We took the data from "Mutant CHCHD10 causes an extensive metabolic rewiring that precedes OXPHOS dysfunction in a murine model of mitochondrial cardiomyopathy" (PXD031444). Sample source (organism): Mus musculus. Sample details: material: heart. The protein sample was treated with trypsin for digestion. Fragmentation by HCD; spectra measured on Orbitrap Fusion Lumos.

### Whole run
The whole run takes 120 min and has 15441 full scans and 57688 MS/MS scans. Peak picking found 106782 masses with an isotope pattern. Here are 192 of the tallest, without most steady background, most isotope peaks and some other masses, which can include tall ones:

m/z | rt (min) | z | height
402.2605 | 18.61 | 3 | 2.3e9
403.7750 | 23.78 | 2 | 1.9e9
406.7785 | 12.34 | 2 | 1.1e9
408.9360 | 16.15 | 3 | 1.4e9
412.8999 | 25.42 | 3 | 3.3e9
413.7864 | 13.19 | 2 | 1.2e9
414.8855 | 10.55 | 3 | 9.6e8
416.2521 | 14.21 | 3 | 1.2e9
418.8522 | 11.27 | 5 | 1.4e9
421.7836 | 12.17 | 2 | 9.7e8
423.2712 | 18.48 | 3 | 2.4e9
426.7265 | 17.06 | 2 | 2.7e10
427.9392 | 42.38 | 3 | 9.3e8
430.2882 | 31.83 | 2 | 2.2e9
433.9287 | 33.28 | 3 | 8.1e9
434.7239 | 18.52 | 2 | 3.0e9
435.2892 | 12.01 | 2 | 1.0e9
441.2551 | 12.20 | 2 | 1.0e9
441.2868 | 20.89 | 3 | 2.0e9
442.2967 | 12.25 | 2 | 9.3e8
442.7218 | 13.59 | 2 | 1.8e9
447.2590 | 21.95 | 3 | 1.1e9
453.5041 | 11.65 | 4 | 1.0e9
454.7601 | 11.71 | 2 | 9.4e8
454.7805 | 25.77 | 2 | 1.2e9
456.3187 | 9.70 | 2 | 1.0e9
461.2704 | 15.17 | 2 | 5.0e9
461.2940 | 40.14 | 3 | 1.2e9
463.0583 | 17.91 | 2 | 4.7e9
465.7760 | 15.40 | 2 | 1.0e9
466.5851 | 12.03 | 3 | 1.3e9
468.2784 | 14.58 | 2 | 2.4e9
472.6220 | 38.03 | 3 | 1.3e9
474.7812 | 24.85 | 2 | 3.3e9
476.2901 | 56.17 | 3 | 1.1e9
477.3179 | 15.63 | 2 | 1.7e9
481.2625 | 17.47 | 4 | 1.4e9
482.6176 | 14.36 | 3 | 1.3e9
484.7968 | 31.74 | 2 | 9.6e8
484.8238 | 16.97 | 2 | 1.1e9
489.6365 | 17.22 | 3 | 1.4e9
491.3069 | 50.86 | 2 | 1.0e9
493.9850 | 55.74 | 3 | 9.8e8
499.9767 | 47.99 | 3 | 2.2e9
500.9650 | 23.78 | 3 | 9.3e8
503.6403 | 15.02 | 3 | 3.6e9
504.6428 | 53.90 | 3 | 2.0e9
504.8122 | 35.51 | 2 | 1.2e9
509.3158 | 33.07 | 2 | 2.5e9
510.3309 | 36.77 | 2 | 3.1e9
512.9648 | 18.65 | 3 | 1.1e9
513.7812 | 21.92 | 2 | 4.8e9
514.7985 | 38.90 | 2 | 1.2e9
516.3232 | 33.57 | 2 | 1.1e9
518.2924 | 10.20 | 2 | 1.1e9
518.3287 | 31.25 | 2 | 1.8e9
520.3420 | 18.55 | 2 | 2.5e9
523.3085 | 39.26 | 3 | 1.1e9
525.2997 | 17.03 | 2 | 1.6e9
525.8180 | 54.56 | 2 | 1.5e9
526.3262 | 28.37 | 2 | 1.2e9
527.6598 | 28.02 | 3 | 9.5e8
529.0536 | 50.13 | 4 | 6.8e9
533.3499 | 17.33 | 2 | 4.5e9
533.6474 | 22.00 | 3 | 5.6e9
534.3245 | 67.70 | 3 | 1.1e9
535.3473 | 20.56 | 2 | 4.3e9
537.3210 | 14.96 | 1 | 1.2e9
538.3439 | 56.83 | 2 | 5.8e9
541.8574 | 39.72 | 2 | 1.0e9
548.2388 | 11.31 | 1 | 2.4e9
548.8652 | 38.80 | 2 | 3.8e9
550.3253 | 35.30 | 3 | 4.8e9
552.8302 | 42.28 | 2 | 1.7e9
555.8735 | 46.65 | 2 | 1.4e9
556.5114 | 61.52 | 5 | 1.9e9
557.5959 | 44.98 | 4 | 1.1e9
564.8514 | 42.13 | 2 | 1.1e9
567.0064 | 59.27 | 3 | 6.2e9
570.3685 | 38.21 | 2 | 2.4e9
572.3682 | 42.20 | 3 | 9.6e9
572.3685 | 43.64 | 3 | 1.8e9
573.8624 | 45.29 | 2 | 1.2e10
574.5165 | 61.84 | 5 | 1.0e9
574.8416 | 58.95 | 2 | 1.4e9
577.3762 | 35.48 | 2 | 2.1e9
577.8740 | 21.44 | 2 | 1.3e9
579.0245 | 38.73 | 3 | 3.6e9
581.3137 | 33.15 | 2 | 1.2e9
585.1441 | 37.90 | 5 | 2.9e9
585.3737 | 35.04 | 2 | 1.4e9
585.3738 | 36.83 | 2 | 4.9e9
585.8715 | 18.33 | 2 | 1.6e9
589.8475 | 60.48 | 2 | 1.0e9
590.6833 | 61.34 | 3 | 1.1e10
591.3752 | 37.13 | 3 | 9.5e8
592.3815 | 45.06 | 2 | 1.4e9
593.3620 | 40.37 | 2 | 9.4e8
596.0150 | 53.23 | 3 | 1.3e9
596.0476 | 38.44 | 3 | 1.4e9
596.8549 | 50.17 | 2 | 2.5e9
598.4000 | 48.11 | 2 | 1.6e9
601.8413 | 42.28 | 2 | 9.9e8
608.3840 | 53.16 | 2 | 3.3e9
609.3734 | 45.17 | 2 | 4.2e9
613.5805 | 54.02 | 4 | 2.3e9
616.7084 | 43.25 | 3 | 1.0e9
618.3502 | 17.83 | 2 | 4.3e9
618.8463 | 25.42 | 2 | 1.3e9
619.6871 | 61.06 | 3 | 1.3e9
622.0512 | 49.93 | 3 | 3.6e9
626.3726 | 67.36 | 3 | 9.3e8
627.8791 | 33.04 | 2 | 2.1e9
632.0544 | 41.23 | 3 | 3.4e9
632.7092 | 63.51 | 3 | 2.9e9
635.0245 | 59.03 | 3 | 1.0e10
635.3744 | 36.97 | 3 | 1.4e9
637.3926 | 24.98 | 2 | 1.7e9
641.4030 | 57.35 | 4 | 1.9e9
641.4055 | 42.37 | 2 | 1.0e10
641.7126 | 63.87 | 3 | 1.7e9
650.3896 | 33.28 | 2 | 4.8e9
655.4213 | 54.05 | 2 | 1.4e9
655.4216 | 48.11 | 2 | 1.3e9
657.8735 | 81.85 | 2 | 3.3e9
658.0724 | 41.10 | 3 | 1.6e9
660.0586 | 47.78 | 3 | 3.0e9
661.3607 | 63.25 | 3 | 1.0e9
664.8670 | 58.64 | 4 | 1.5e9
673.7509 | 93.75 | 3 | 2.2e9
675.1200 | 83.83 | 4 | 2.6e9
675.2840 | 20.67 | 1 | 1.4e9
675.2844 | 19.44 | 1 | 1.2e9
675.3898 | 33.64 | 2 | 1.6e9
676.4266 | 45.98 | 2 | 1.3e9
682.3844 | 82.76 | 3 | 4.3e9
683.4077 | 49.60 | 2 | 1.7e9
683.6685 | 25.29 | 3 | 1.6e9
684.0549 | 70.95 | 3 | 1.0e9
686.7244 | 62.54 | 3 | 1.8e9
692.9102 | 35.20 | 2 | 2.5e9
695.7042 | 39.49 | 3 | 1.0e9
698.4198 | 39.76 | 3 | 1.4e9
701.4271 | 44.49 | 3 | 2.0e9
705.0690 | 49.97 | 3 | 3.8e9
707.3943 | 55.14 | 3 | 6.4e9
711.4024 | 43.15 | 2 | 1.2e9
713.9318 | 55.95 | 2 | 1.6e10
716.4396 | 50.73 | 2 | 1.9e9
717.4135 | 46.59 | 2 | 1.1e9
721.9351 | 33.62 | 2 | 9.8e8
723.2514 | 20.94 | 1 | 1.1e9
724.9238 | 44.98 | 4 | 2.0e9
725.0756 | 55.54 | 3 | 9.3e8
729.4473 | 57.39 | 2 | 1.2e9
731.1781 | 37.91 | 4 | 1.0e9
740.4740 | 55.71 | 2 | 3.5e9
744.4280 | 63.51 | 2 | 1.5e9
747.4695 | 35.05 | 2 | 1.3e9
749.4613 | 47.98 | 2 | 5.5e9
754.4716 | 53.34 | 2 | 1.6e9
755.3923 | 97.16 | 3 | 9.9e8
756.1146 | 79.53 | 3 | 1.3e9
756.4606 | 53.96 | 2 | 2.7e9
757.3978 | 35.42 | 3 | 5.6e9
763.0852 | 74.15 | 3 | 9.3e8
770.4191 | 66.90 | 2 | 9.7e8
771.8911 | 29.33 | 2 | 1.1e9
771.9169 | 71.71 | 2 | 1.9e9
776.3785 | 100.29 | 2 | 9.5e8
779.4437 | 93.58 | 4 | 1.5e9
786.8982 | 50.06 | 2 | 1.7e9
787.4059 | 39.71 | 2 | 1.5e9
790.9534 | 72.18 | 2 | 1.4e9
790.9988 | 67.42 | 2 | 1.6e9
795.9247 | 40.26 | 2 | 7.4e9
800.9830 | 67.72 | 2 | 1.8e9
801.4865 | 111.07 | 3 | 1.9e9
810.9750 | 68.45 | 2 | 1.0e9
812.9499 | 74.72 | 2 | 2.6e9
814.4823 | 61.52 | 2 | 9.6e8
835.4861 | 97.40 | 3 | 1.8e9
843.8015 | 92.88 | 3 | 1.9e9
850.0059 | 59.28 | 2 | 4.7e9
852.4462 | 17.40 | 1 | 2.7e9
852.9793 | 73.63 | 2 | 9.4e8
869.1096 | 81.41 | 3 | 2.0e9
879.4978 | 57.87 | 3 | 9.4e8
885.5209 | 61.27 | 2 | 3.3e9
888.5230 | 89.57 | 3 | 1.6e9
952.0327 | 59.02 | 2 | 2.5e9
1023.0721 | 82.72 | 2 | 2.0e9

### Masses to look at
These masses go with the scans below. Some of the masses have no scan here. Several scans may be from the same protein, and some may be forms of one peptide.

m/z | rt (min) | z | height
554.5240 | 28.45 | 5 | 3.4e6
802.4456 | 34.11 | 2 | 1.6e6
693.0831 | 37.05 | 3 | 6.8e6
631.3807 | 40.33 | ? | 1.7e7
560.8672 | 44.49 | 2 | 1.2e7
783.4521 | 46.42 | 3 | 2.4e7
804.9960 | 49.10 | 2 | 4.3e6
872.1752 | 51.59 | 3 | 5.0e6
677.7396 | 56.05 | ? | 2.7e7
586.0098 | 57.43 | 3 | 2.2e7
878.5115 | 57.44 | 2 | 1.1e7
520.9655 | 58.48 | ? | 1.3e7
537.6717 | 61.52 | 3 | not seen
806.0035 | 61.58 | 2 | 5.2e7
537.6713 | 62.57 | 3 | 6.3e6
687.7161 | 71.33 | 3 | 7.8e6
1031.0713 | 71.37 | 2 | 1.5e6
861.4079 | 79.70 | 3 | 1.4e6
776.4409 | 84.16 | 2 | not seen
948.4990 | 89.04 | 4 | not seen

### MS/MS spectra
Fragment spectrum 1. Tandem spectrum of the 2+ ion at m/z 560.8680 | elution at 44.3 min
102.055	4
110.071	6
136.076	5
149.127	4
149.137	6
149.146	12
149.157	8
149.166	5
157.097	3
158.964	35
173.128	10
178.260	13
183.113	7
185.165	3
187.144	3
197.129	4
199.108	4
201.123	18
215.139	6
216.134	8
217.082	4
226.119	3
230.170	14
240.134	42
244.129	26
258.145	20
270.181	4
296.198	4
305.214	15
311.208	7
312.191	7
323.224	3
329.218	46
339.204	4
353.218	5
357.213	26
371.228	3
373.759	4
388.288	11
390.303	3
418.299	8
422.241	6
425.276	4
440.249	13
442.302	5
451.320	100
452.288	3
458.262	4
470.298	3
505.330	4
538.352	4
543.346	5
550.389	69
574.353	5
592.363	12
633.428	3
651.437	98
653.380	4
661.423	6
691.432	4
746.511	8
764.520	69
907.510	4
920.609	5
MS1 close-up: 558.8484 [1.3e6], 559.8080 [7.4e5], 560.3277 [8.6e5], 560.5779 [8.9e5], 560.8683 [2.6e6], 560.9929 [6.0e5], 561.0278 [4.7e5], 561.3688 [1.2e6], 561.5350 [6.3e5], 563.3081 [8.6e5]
What each peak is: 451.320 (y_1) | 550.389 (y_2) | 651.437 (y_3) | 764.520 (y_4) | 920.609 (y_6) | 201.123 (b_2) | 258.145 (b_3) | 357.213 (b_4) | 470.298 (b_5) | 633.428 (y_3-H2O) | 746.511 (y_4-H2O) | 373.759 (y_4-H2O²⁺) | 183.113 (b_2-H2O) | 240.134 (b_3-H2O) | 339.204 (b_4-H2O) | 452.288 (b_5-H2O) | 173.128 (a_2) | 329.218 (a_4) | 442.302 (a_5) | 157.097 (int(GV)) | 187.144 (int(LT-CO)) | 197.129 (int(LT-H2O)) | 215.139 (int(LT)) | 226.119 (int(SGV-H2O)) | 244.129 (int(SGV)) | 270.181 (int(GVL)) | 371.228 (int(GVLT)) | 305.214 (tag ion)
Interpretation: LSGVLTVK[TMTpro]
P(correct): 99%

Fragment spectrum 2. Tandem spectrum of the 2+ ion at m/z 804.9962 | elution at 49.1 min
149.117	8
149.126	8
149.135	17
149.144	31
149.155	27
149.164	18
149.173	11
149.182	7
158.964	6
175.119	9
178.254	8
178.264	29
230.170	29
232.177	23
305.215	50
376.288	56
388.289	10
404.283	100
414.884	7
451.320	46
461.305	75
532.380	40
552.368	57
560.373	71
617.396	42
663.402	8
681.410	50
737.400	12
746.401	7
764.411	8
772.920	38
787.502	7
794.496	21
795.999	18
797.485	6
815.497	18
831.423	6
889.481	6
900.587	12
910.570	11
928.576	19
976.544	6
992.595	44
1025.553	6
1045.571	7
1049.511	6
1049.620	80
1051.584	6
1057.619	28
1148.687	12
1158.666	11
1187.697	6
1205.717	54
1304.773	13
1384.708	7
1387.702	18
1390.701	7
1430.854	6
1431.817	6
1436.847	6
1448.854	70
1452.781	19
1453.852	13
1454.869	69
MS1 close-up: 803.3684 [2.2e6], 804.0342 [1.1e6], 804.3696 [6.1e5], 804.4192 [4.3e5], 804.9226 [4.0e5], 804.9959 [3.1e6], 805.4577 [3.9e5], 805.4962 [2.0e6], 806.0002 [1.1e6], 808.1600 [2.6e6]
What each peak is: 451.320 (y_1) | 552.368 (y_2) | 681.410 (y_3) | 794.496 (y_4) | 992.595 (y_6) | 1049.620 (y_7) | 1148.687 (y_8) | 1205.717 (y_9) | 404.283 (b_1) | 461.305 (b_2) | 560.373 (b_3) | 617.396 (b_4) | 815.497 (b_6) | 928.576 (b_7) | 1057.619 (b_8) | 1158.666 (b_9) | 663.402 (y_3-H2O) | 1187.697 (y_9-H2O) | 797.485 (b_6-H2O) | 910.570 (b_7-H2O) | 376.288 (a_1) | 532.380 (a_3) | 787.502 (a_6) | 900.587 (a_7) | 795.999 (parent-H2O²⁺) | 305.215 (tag ion)
Interpretation: [TMTpro]-VGVGPTIETK[TMTpro]
P(correct): 99%

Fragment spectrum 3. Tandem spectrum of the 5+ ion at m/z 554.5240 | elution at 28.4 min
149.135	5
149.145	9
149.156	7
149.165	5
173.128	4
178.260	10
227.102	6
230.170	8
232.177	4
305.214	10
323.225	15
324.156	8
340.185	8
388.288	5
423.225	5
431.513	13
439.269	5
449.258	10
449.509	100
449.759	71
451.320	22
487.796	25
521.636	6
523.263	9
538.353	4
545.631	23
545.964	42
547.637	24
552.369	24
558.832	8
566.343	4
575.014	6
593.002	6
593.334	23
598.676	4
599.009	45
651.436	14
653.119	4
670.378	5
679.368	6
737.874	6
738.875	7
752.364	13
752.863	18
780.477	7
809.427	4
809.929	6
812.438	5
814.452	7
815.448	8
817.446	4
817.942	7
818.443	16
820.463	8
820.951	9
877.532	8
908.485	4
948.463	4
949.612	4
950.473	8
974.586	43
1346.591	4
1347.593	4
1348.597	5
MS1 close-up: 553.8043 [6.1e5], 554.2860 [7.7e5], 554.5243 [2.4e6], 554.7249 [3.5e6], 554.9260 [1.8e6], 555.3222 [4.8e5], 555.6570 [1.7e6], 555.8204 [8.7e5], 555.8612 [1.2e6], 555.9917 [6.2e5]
What each peak is: 451.320 (y_1) | 552.369 (y_2) | 651.436 (y_3) | 780.477 (y_4) | 877.532 (y_5) | 439.269 (y_5²⁺) | 974.586 (y_6) | 487.796 (y_6²⁺) | 558.832 (b_4²⁺) | 599.009 (b_10³⁺) | 324.156 (int(PPE)) | 423.225 (int(PPEV)) | 523.263 (int(PGRPD)) | 305.214 (tag ion)
Interpretation: [TMTpro]-TK[TMTpro]YDRPGRPDPPEVTK[TMTpro]
P(correct): 90%

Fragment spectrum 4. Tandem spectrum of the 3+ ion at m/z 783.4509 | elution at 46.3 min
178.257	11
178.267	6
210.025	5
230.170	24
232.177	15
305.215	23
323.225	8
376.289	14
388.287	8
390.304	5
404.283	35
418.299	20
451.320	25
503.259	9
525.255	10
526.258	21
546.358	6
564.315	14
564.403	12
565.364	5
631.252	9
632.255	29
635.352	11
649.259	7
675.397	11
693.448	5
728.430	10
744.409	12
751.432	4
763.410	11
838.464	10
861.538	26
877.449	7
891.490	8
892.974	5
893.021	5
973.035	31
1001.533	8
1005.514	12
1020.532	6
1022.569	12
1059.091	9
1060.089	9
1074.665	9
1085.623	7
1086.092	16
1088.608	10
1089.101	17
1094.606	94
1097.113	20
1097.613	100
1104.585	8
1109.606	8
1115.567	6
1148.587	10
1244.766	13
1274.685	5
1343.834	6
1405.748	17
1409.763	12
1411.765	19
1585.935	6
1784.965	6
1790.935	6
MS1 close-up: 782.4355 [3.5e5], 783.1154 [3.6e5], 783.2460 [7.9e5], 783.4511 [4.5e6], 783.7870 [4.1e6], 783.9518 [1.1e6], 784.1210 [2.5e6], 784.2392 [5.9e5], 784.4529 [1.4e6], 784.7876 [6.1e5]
What each peak is: 451.320 (y_1) | 564.403 (y_2) | 693.448 (y_3) | 861.538 (y_5) | 1074.665 (y_7) | 1244.766 (y_9) | 1343.834 (y_10) | 1585.935 (y_12) | 893.021 (y_14²⁺) | 973.035 (y_15²⁺) | 404.283 (b_1) | 564.315 (b_2) | 635.352 (b_3) | 763.410 (b_4) | 877.449 (b_5) | 1005.514 (b_6) | 1104.585 (b_7) | 1274.685 (b_9) | 744.409 (b_11²⁺) | 892.974 (b_14²⁺) | 376.289 (a_1) | 305.215 (tag ion)
Interpretation: [TMTpro]-VC[Carbamidomethyl]AQNQVGIGRPAELK[TMTpro]
P(correct): 99%

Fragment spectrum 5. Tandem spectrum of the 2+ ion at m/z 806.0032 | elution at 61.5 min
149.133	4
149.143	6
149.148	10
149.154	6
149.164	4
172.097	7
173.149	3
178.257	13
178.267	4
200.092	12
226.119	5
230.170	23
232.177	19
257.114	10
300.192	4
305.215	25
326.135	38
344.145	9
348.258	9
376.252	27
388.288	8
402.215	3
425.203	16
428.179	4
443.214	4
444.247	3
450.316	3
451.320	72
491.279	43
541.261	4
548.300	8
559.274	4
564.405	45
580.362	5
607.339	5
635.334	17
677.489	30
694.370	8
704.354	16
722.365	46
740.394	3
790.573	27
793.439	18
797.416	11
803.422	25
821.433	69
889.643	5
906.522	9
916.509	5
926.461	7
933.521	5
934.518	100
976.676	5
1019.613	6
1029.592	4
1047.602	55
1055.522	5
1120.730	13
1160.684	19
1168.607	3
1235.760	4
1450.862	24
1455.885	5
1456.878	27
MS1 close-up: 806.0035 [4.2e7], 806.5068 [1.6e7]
What each peak is: 451.320 (y_1) | 564.405 (y_2) | 677.489 (y_3) | 790.573 (y_4) | 889.643 (y_5) | 976.676 (y_6) | 1120.730 (y_8) | 1235.760 (y_9) | 376.252 (b_1) | 491.279 (b_2) | 548.300 (b_3) | 635.334 (b_4) | 722.365 (b_5) | 821.433 (b_6) | 934.518 (b_7) | 1047.602 (b_8) | 1160.684 (b_9) | 704.354 (b_5-H2O) | 803.422 (b_6-H2O) | 916.509 (b_7-H2O) | 1029.592 (b_8-H2O) | 348.258 (a_1) | 607.339 (a_4) | 694.370 (a_5) | 793.439 (a_6) | 906.522 (a_7) | 1019.613 (a_8) | 300.192 (int(SVL)) | 305.215 (tag ion)
Interpretation: [TMTpro]-ADGSSVLIIK[TMTpro]
P(correct): 99%

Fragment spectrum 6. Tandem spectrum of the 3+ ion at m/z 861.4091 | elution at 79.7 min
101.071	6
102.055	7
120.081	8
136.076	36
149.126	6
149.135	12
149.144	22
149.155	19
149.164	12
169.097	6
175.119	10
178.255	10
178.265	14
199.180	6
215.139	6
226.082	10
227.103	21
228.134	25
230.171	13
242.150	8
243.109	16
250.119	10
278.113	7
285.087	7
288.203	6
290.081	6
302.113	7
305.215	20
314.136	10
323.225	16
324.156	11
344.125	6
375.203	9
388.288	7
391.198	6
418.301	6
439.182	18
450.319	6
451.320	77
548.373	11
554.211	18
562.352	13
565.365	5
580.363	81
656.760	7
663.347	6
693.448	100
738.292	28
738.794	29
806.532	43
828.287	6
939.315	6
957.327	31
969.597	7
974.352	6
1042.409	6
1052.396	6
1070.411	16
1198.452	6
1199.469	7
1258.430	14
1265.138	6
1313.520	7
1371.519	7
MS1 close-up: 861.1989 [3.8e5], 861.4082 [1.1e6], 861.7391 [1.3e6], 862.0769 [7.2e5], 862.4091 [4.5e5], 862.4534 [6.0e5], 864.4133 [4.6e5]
What each peak is: 451.320 (y_1) | 580.363 (y_2) | 693.448 (y_3) | 806.532 (y_4) | 969.597 (y_5) | 302.113 (b_2) | 1258.430 (b_11) | 1371.519 (b_12) | 562.352 (y_2-H2O) | 324.156 (int(PPE)) | 391.198 (int(NYI)) | 439.182 (int(DPPE)) | 554.211 (int(PPEDD)) | 101.071 (imm. Q) | 102.055 (imm. E) | 136.076 (imm. Y) | 305.215 (tag ion)
Interpretation: WDPPEDDGGC[Carbamidomethyl]EIQNYILEK[TMTpro]
P(correct): 90%

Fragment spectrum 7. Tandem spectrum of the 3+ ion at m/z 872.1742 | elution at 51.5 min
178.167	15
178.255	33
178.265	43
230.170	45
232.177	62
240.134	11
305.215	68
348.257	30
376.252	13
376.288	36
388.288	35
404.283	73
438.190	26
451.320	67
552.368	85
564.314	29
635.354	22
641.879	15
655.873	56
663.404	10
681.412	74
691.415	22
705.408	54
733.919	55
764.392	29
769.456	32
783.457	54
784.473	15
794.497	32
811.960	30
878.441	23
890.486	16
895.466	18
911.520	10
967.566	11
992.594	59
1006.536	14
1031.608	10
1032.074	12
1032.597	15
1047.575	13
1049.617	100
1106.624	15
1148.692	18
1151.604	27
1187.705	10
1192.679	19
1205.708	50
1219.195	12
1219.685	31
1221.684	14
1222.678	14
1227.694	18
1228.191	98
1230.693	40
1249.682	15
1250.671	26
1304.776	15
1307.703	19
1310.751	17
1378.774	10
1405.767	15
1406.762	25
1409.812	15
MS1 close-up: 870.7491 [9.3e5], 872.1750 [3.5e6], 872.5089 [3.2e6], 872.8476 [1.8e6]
Against scan 2, this peptide measures about 1005.52 Da heavier. The peaks in common include scan 2's y_1, y_2, y_3, y_4, y_6, y_7, y_8 and y_9.
What each peak is: 451.320 (y_1) | 552.368 (y_2) | 681.412 (y_3) | 794.497 (y_4) | 992.594 (y_6) | 1049.617 (y_7) | 1148.692 (y_8) | 1205.708 (y_9) | 1304.776 (y_10) | 404.283 (b_1) | 564.314 (b_2) | 635.354 (b_3) | 764.392 (b_4) | 878.441 (b_5) | 1310.751 (b_6) | 655.873 (b_6²⁺) | 1409.812 (b_7) | 705.408 (b_7²⁺) | 733.919 (b_8²⁺) | 783.457 (b_9²⁺) | 811.960 (b_10²⁺) | 967.566 (b_13²⁺) | 1032.074 (b_14²⁺) | 663.404 (y_3-H2O) | 1031.608 (y_7-H2O) | 1032.597 (y_7-NH3) | 1187.705 (y_9-H2O) | 376.288 (a_1) | 305.215 (tag ion)
Interpretation: [TMTpro]-VC[Carbamidomethyl]AENK[TMTpro]VGVGPTIETK[TMTpro]
P(correct): 99%

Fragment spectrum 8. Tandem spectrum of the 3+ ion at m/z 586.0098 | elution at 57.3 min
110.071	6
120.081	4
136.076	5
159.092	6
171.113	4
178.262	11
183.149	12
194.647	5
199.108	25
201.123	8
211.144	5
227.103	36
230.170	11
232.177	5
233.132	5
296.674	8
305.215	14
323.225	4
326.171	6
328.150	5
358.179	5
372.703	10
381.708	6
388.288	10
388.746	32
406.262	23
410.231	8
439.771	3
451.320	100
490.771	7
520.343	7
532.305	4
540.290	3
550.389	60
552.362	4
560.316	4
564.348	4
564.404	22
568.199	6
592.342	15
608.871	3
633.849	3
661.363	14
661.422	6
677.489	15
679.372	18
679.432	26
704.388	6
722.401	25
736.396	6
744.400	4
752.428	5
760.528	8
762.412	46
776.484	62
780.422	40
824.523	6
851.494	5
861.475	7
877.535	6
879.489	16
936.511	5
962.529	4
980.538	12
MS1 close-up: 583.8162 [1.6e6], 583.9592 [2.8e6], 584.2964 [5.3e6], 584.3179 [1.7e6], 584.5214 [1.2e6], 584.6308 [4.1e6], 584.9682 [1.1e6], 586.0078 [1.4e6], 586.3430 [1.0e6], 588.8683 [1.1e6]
What each peak is: 451.320 (y_1) | 550.389 (y_2) | 679.432 (y_3) | 776.484 (y_4) | 388.746 (y_4²⁺) | 877.535 (y_5) | 406.262 (b_1) | 592.342 (b_2) | 679.372 (b_3) | 780.422 (b_4) | 879.489 (b_5) | 980.538 (b_6) | 661.422 (y_3-H2O) | 661.363 (b_3-H2O) | 762.412 (b_4-H2O) | 861.475 (b_5-H2O) | 962.529 (b_6-H2O) | 564.348 (a_2) | 752.428 (a_4) | 851.494 (a_5) | 171.113 (int(TP-CO)) | 199.108 (int(TP)) | 201.123 (int(TV)) | 227.103 (int(PE)) | 326.171 (int(PEV)) | 328.150 (int(TPE)) | 159.092 (imm. W) | 305.215 (tag ion)
Interpretation: [TMTpro]-TWSTVTPEVK[TMTpro]
P(correct): 99%

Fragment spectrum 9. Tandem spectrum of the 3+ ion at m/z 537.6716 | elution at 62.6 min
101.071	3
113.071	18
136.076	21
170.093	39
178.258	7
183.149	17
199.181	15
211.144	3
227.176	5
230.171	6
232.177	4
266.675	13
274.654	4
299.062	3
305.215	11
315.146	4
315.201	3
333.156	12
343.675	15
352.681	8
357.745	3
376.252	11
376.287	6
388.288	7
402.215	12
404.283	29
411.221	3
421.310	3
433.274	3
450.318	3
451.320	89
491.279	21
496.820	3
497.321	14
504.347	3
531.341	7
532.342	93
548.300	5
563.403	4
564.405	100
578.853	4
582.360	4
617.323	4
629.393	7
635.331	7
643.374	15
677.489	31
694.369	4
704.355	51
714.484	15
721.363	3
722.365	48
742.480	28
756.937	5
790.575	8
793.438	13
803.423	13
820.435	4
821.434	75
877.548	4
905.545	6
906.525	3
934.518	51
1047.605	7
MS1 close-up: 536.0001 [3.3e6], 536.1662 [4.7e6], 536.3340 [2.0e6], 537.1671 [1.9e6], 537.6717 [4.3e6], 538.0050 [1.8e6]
Same neutral mass as scan 5, at another charge. The peaks in common include scan 5's b_5, b_6, b_7, b_8, y_1, y_2, y_3 and y_4.
What each peak is: 451.320 (y_1) | 564.405 (y_2) | 677.489 (y_3) | 790.575 (y_4) | 376.252 (b_1) | 491.279 (b_2) | 548.300 (b_3) | 635.331 (b_4) | 722.365 (b_5) | 821.434 (b_6) | 934.518 (b_7) | 1047.605 (b_8) | 617.323 (b_4-H2O) | 704.355 (b_5-H2O) | 803.423 (b_6-H2O) | 694.369 (a_5) | 793.438 (a_6) | 906.525 (a_7) | 199.181 (int(LI-CO)) | 227.176 (int(LI)) | 305.215 (tag ion)
Interpretation: [TMTpro]-ADGSSVLIIK[TMTpro]
P(correct): 99%

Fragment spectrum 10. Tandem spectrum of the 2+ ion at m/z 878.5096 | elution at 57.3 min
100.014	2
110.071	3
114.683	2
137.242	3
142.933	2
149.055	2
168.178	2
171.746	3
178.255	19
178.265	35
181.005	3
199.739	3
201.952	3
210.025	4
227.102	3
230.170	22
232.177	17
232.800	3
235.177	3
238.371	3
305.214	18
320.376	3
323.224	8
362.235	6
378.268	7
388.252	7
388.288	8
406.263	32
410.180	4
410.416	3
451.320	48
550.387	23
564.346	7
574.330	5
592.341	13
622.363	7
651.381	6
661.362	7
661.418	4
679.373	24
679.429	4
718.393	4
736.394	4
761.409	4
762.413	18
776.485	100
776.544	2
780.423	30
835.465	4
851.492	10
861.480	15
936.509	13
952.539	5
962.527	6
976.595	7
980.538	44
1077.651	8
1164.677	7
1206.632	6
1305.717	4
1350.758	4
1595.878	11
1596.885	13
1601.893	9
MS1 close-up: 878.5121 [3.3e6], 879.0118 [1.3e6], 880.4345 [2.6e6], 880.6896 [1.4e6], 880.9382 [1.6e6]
The same neutral mass as scan 8, in a different charge state and at about the same time. Recurring here: that scan's b_2, b_3, b_4, b_6, y_1, y_2, y_3 and y_4.
What each peak is: 451.320 (y_1) | 550.387 (y_2) | 679.429 (y_3) | 776.485 (y_4) | 976.595 (y_6) | 1077.651 (y_7) | 1164.677 (y_8) | 1350.758 (y_9) | 406.263 (b_1) | 592.341 (b_2) | 679.373 (b_3) | 780.423 (b_4) | 980.538 (b_6) | 1206.632 (b_8) | 661.418 (y_3-H2O) | 574.330 (b_2-H2O) | 661.362 (b_3-H2O) | 762.413 (b_4-H2O) | 861.480 (b_5-H2O) | 962.527 (b_6-H2O) | 378.268 (a_1) | 564.346 (a_2) | 651.381 (a_3) | 952.539 (a_6) | 227.102 (int(PE)) | 305.214 (tag ion)
Interpretation: [TMTpro]-TWSTVTPEVK[TMTpro]
P(correct): 99%

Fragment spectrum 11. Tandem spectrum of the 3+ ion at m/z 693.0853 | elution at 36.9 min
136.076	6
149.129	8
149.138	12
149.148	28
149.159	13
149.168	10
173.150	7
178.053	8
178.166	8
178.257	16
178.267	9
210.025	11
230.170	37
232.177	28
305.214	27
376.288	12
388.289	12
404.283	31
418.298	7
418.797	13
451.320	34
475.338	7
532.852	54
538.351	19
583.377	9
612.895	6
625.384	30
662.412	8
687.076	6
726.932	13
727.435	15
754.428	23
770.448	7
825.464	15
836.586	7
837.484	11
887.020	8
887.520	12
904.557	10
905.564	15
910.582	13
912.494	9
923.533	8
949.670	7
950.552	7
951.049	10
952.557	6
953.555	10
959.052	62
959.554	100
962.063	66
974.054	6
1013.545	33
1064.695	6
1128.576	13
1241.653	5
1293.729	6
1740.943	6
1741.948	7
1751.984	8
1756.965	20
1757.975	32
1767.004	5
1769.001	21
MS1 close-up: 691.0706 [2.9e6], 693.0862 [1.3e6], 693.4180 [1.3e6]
What each peak is: 451.320 (y_1) | 538.351 (y_2) | 625.384 (y_3) | 754.428 (y_4) | 825.464 (y_5) | 912.494 (y_6) | 1013.545 (y_7) | 1128.576 (y_8) | 1241.653 (y_9) | 837.484 (y_10²⁺) | 404.283 (b_1) | 836.586 (b_2) | 418.797 (b_2²⁺) | 949.670 (b_3) | 475.338 (b_3²⁺) | 1064.695 (b_4) | 532.852 (b_4²⁺) | 583.377 (b_5²⁺) | 662.412 (b_7²⁺) | 726.932 (b_8²⁺) | 770.448 (b_9²⁺) | 376.288 (a_1) | 687.076 (parent-H2O³⁺) | 305.214 (tag ion) | 727.435 (b_8²⁺ isotope)
Interpretation: [TMTpro]-VK[TMTpro]IDTSAESSK[TMTpro]
P(correct): 99%

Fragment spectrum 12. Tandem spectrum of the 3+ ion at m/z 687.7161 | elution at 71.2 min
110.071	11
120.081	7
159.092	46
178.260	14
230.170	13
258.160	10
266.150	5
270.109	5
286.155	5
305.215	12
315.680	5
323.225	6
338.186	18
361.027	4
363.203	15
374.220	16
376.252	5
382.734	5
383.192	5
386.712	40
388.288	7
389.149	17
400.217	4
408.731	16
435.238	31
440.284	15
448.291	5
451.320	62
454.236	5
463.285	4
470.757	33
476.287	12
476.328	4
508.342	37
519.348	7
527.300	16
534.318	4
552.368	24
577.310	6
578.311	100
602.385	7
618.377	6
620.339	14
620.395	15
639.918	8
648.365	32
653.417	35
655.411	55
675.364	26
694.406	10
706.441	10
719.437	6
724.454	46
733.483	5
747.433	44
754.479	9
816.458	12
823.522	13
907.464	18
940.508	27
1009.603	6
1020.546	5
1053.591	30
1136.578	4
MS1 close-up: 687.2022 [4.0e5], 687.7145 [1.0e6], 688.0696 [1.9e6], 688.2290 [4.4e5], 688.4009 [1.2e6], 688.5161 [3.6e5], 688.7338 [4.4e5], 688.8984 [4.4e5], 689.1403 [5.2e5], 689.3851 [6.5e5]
What each peak is: 451.320 (y_1) | 508.342 (y_2) | 655.411 (y_3) | 754.479 (y_4) | 376.252 (b_1) | 534.318 (b_3) | 648.365 (b_4) | 747.433 (b_5) | 907.464 (b_6) | 1020.546 (b_7) | 719.437 (a_5) | 389.149 (int(C[Carbamidomethyl]LD)) | 120.081 (imm. F) | 305.215 (tag ion)
Interpretation: [TMTpro]-AGTNVC[Carbamidomethyl]LDATVFGK[TMTpro]
P(correct): 99%

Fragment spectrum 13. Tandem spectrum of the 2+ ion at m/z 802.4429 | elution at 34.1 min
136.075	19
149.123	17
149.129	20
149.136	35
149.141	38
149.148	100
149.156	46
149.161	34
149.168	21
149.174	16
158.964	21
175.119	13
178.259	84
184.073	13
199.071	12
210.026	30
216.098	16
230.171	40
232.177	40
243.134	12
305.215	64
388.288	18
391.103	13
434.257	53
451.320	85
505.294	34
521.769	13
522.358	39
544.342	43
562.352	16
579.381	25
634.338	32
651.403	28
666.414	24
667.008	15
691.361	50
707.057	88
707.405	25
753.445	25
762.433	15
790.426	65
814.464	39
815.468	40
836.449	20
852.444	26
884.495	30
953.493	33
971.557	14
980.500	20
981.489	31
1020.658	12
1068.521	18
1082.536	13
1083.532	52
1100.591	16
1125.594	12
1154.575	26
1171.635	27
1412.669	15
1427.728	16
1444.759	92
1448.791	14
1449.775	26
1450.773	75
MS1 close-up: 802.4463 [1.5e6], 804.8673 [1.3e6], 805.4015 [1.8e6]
What each peak is: 451.320 (y_1) | 522.358 (y_2) | 651.403 (y_3) | 814.464 (y_4) | 434.257 (b_1) | 505.294 (b_2) | 634.338 (b_3) | 691.361 (b_4) | 790.426 (b_5) | 953.493 (b_6) | 1082.536 (b_7) | 762.433 (a_5) | 136.075 (imm. Y) | 305.215 (tag ion) | 815.468 (y_4 isotope)
Interpretation: [TMTpro]-EAEGVYEAK[TMTpro]
P(correct): 99%

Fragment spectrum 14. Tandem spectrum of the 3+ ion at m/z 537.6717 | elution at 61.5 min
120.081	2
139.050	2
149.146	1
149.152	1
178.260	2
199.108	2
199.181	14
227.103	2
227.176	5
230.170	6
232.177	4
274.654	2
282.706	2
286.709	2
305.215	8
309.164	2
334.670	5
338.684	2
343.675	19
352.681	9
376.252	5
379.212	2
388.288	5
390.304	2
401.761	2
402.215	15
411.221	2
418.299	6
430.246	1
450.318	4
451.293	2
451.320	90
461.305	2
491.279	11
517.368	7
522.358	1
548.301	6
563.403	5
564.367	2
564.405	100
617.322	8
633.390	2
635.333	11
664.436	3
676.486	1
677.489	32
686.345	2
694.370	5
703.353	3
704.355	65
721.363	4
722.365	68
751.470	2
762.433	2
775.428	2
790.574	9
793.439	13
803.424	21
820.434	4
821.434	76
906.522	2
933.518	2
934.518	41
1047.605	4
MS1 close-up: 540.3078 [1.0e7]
The same precursor as scan 9. The peaks in common include scan 9's b_5, b_6, b_7, b_8, y_1, y_2, y_3 and y_4.
What each peak is: 451.320 (y_1) | 564.405 (y_2) | 282.706 (y_2²⁺) | 677.489 (y_3) | 790.574 (y_4) | 376.252 (b_1) | 491.279 (b_2) | 548.301 (b_3) | 635.333 (b_4) | 722.365 (b_5) | 821.434 (b_6) | 934.518 (b_7) | 1047.605 (b_8) | 617.322 (b_4-H2O) | 704.355 (b_5-H2O) | 803.424 (b_6-H2O) | 694.370 (a_5) | 793.439 (a_6) | 906.522 (a_7) | 199.181 (int(LI-CO)) | 227.176 (int(LI)) | 305.215 (tag ion)
Interpretation: [TMTpro]-ADGSSVLIIK[TMTpro]
P(correct): 99%

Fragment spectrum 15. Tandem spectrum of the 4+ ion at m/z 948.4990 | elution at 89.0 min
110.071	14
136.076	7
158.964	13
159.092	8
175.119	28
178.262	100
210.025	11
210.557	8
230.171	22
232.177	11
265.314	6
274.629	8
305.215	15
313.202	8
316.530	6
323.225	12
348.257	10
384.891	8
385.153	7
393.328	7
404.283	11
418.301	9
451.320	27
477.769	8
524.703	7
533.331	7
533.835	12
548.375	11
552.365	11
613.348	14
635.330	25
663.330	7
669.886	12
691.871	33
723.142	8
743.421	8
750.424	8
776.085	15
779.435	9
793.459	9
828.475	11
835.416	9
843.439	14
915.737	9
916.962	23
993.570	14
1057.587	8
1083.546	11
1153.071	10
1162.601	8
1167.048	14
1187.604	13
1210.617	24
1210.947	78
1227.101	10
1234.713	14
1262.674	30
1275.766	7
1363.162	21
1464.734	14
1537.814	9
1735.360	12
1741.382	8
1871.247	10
What each peak is: 175.119 (y_1) | 750.424 (y_6) | 1262.674 (y_12) | 1464.734 (y_14) | 916.962 (y_17²⁺) | 404.283 (b_1) | 533.331 (b_4²⁺) | 613.348 (b_5²⁺) | 669.886 (b_6²⁺) | 743.421 (b_7²⁺) | 828.475 (b_9²⁺) | 1162.601 (b_26³⁺) | 136.076 (imm. Y) | 159.092 (imm. W) | 305.215 (tag ion) | 533.835 (b_4²⁺ isotope)
Interpretation: [TMTpro]-VNK[TMTpro]DC[Carbamidomethyl]IFVAWDRPDSDGGSPITGYLIER at M+2
P(correct): 90%

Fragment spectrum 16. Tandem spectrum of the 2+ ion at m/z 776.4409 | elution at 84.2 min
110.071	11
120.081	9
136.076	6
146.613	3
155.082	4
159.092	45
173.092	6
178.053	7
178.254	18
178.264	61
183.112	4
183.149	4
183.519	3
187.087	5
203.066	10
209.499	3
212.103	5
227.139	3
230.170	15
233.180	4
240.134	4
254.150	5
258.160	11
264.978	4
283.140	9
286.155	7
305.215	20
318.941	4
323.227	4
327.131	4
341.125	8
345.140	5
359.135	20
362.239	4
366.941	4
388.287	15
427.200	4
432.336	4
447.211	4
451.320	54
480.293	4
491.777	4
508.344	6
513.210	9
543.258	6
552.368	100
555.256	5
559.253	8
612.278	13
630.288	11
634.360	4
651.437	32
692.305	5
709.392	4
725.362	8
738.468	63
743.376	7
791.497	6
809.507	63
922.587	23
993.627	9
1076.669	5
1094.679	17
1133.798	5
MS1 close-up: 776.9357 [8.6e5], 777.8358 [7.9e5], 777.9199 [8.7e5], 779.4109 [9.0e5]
What each peak is: 451.320 (y_1) | 552.368 (y_2) | 651.437 (y_3) | 738.468 (y_4) | 809.507 (y_5) | 922.587 (y_6) | 993.627 (y_7) | 1094.679 (y_8) | 359.135 (b_3) | 559.253 (b_5) | 630.288 (b_6) | 743.376 (b_7) | 791.497 (y_5-H2O) | 1076.669 (y_8-H2O) | 341.125 (b_3-H2O) | 612.278 (b_6-H2O) | 725.362 (b_7-H2O) | 155.082 (int(TA-H2O)) | 173.092 (int(TA)) | 258.160 (int(WV-CO)) | 286.155 (int(WV)) | 159.092 (imm. W) | 305.215 (tag ion)
Interpretation: GDWVTALASVTK[TMTpro]
P(correct): 99%

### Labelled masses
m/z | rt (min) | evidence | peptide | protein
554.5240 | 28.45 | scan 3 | [TMTpro]-TK[TMTpro]YDRPGRPDPPEVTK[TMTpro] | Ttn
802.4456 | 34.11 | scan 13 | [TMTpro]-EAEGVYEAK[TMTpro] | Ttn
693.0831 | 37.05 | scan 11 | [TMTpro]-VK[TMTpro]IDTSAESSK[TMTpro] | Ttn
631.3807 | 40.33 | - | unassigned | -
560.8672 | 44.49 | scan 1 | LSGVLTVK[TMTpro] | Ttn
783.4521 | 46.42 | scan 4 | [TMTpro]-VC[Carbamidomethyl]AQNQVGIGRPAELK[TMTpro] | Ttn
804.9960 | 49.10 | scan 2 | [TMTpro]-VGVGPTIETK[TMTpro] | Ttn
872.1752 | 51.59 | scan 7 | [TMTpro]-VC[Carbamidomethyl]AENK[TMTpro]VGVGPTIETK[TMTpro] | Ttn
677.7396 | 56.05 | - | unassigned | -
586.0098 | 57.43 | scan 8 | [TMTpro]-TWSTVTPEVK[TMTpro] | Ttn
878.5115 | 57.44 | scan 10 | [TMTpro]-TWSTVTPEVK[TMTpro] | Ttn
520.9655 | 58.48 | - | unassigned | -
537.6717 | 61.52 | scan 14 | [TMTpro]-ADGSSVLIIK[TMTpro] | Ttn
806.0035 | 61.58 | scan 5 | [TMTpro]-ADGSSVLIIK[TMTpro] | Ttn
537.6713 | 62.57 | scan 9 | [TMTpro]-ADGSSVLIIK[TMTpro] | Ttn
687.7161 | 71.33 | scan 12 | [TMTpro]-AGTNVC[Carbamidomethyl]LDATVFGK[TMTpro] | Ttn
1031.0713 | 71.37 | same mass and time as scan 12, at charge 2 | [TMTpro]-AGTNVC[Carbamidomethyl]LDATVFGK[TMTpro] | Ttn
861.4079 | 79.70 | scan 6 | WDPPEDDGGC[Carbamidomethyl]EIQNYILEK[TMTpro] | Ttn
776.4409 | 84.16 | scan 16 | GDWVTALASVTK[TMTpro] | Ttn
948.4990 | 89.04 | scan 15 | [TMTpro]-VNK[TMTpro]DC[Carbamidomethyl]IFVAWDRPDSDGGSPITGYLIER at M+2 | Ttn

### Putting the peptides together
- Scans 1, 2, 3, 4, 5, 6, 7, 8, 9, 10, 11, 12, 13, 14, 15 and 16: 13 peptides of Titin (Ttn, A2ASS6). These scans cover residues 19863-19878, 19996-20003, 20039-20049, 20106-20124, 20180-20195, 20366-20381, 20533-20542, 20675-20683, 20739-20748, 20826-20837, 20892-20919 and 21098-21111 of its 35213 residues.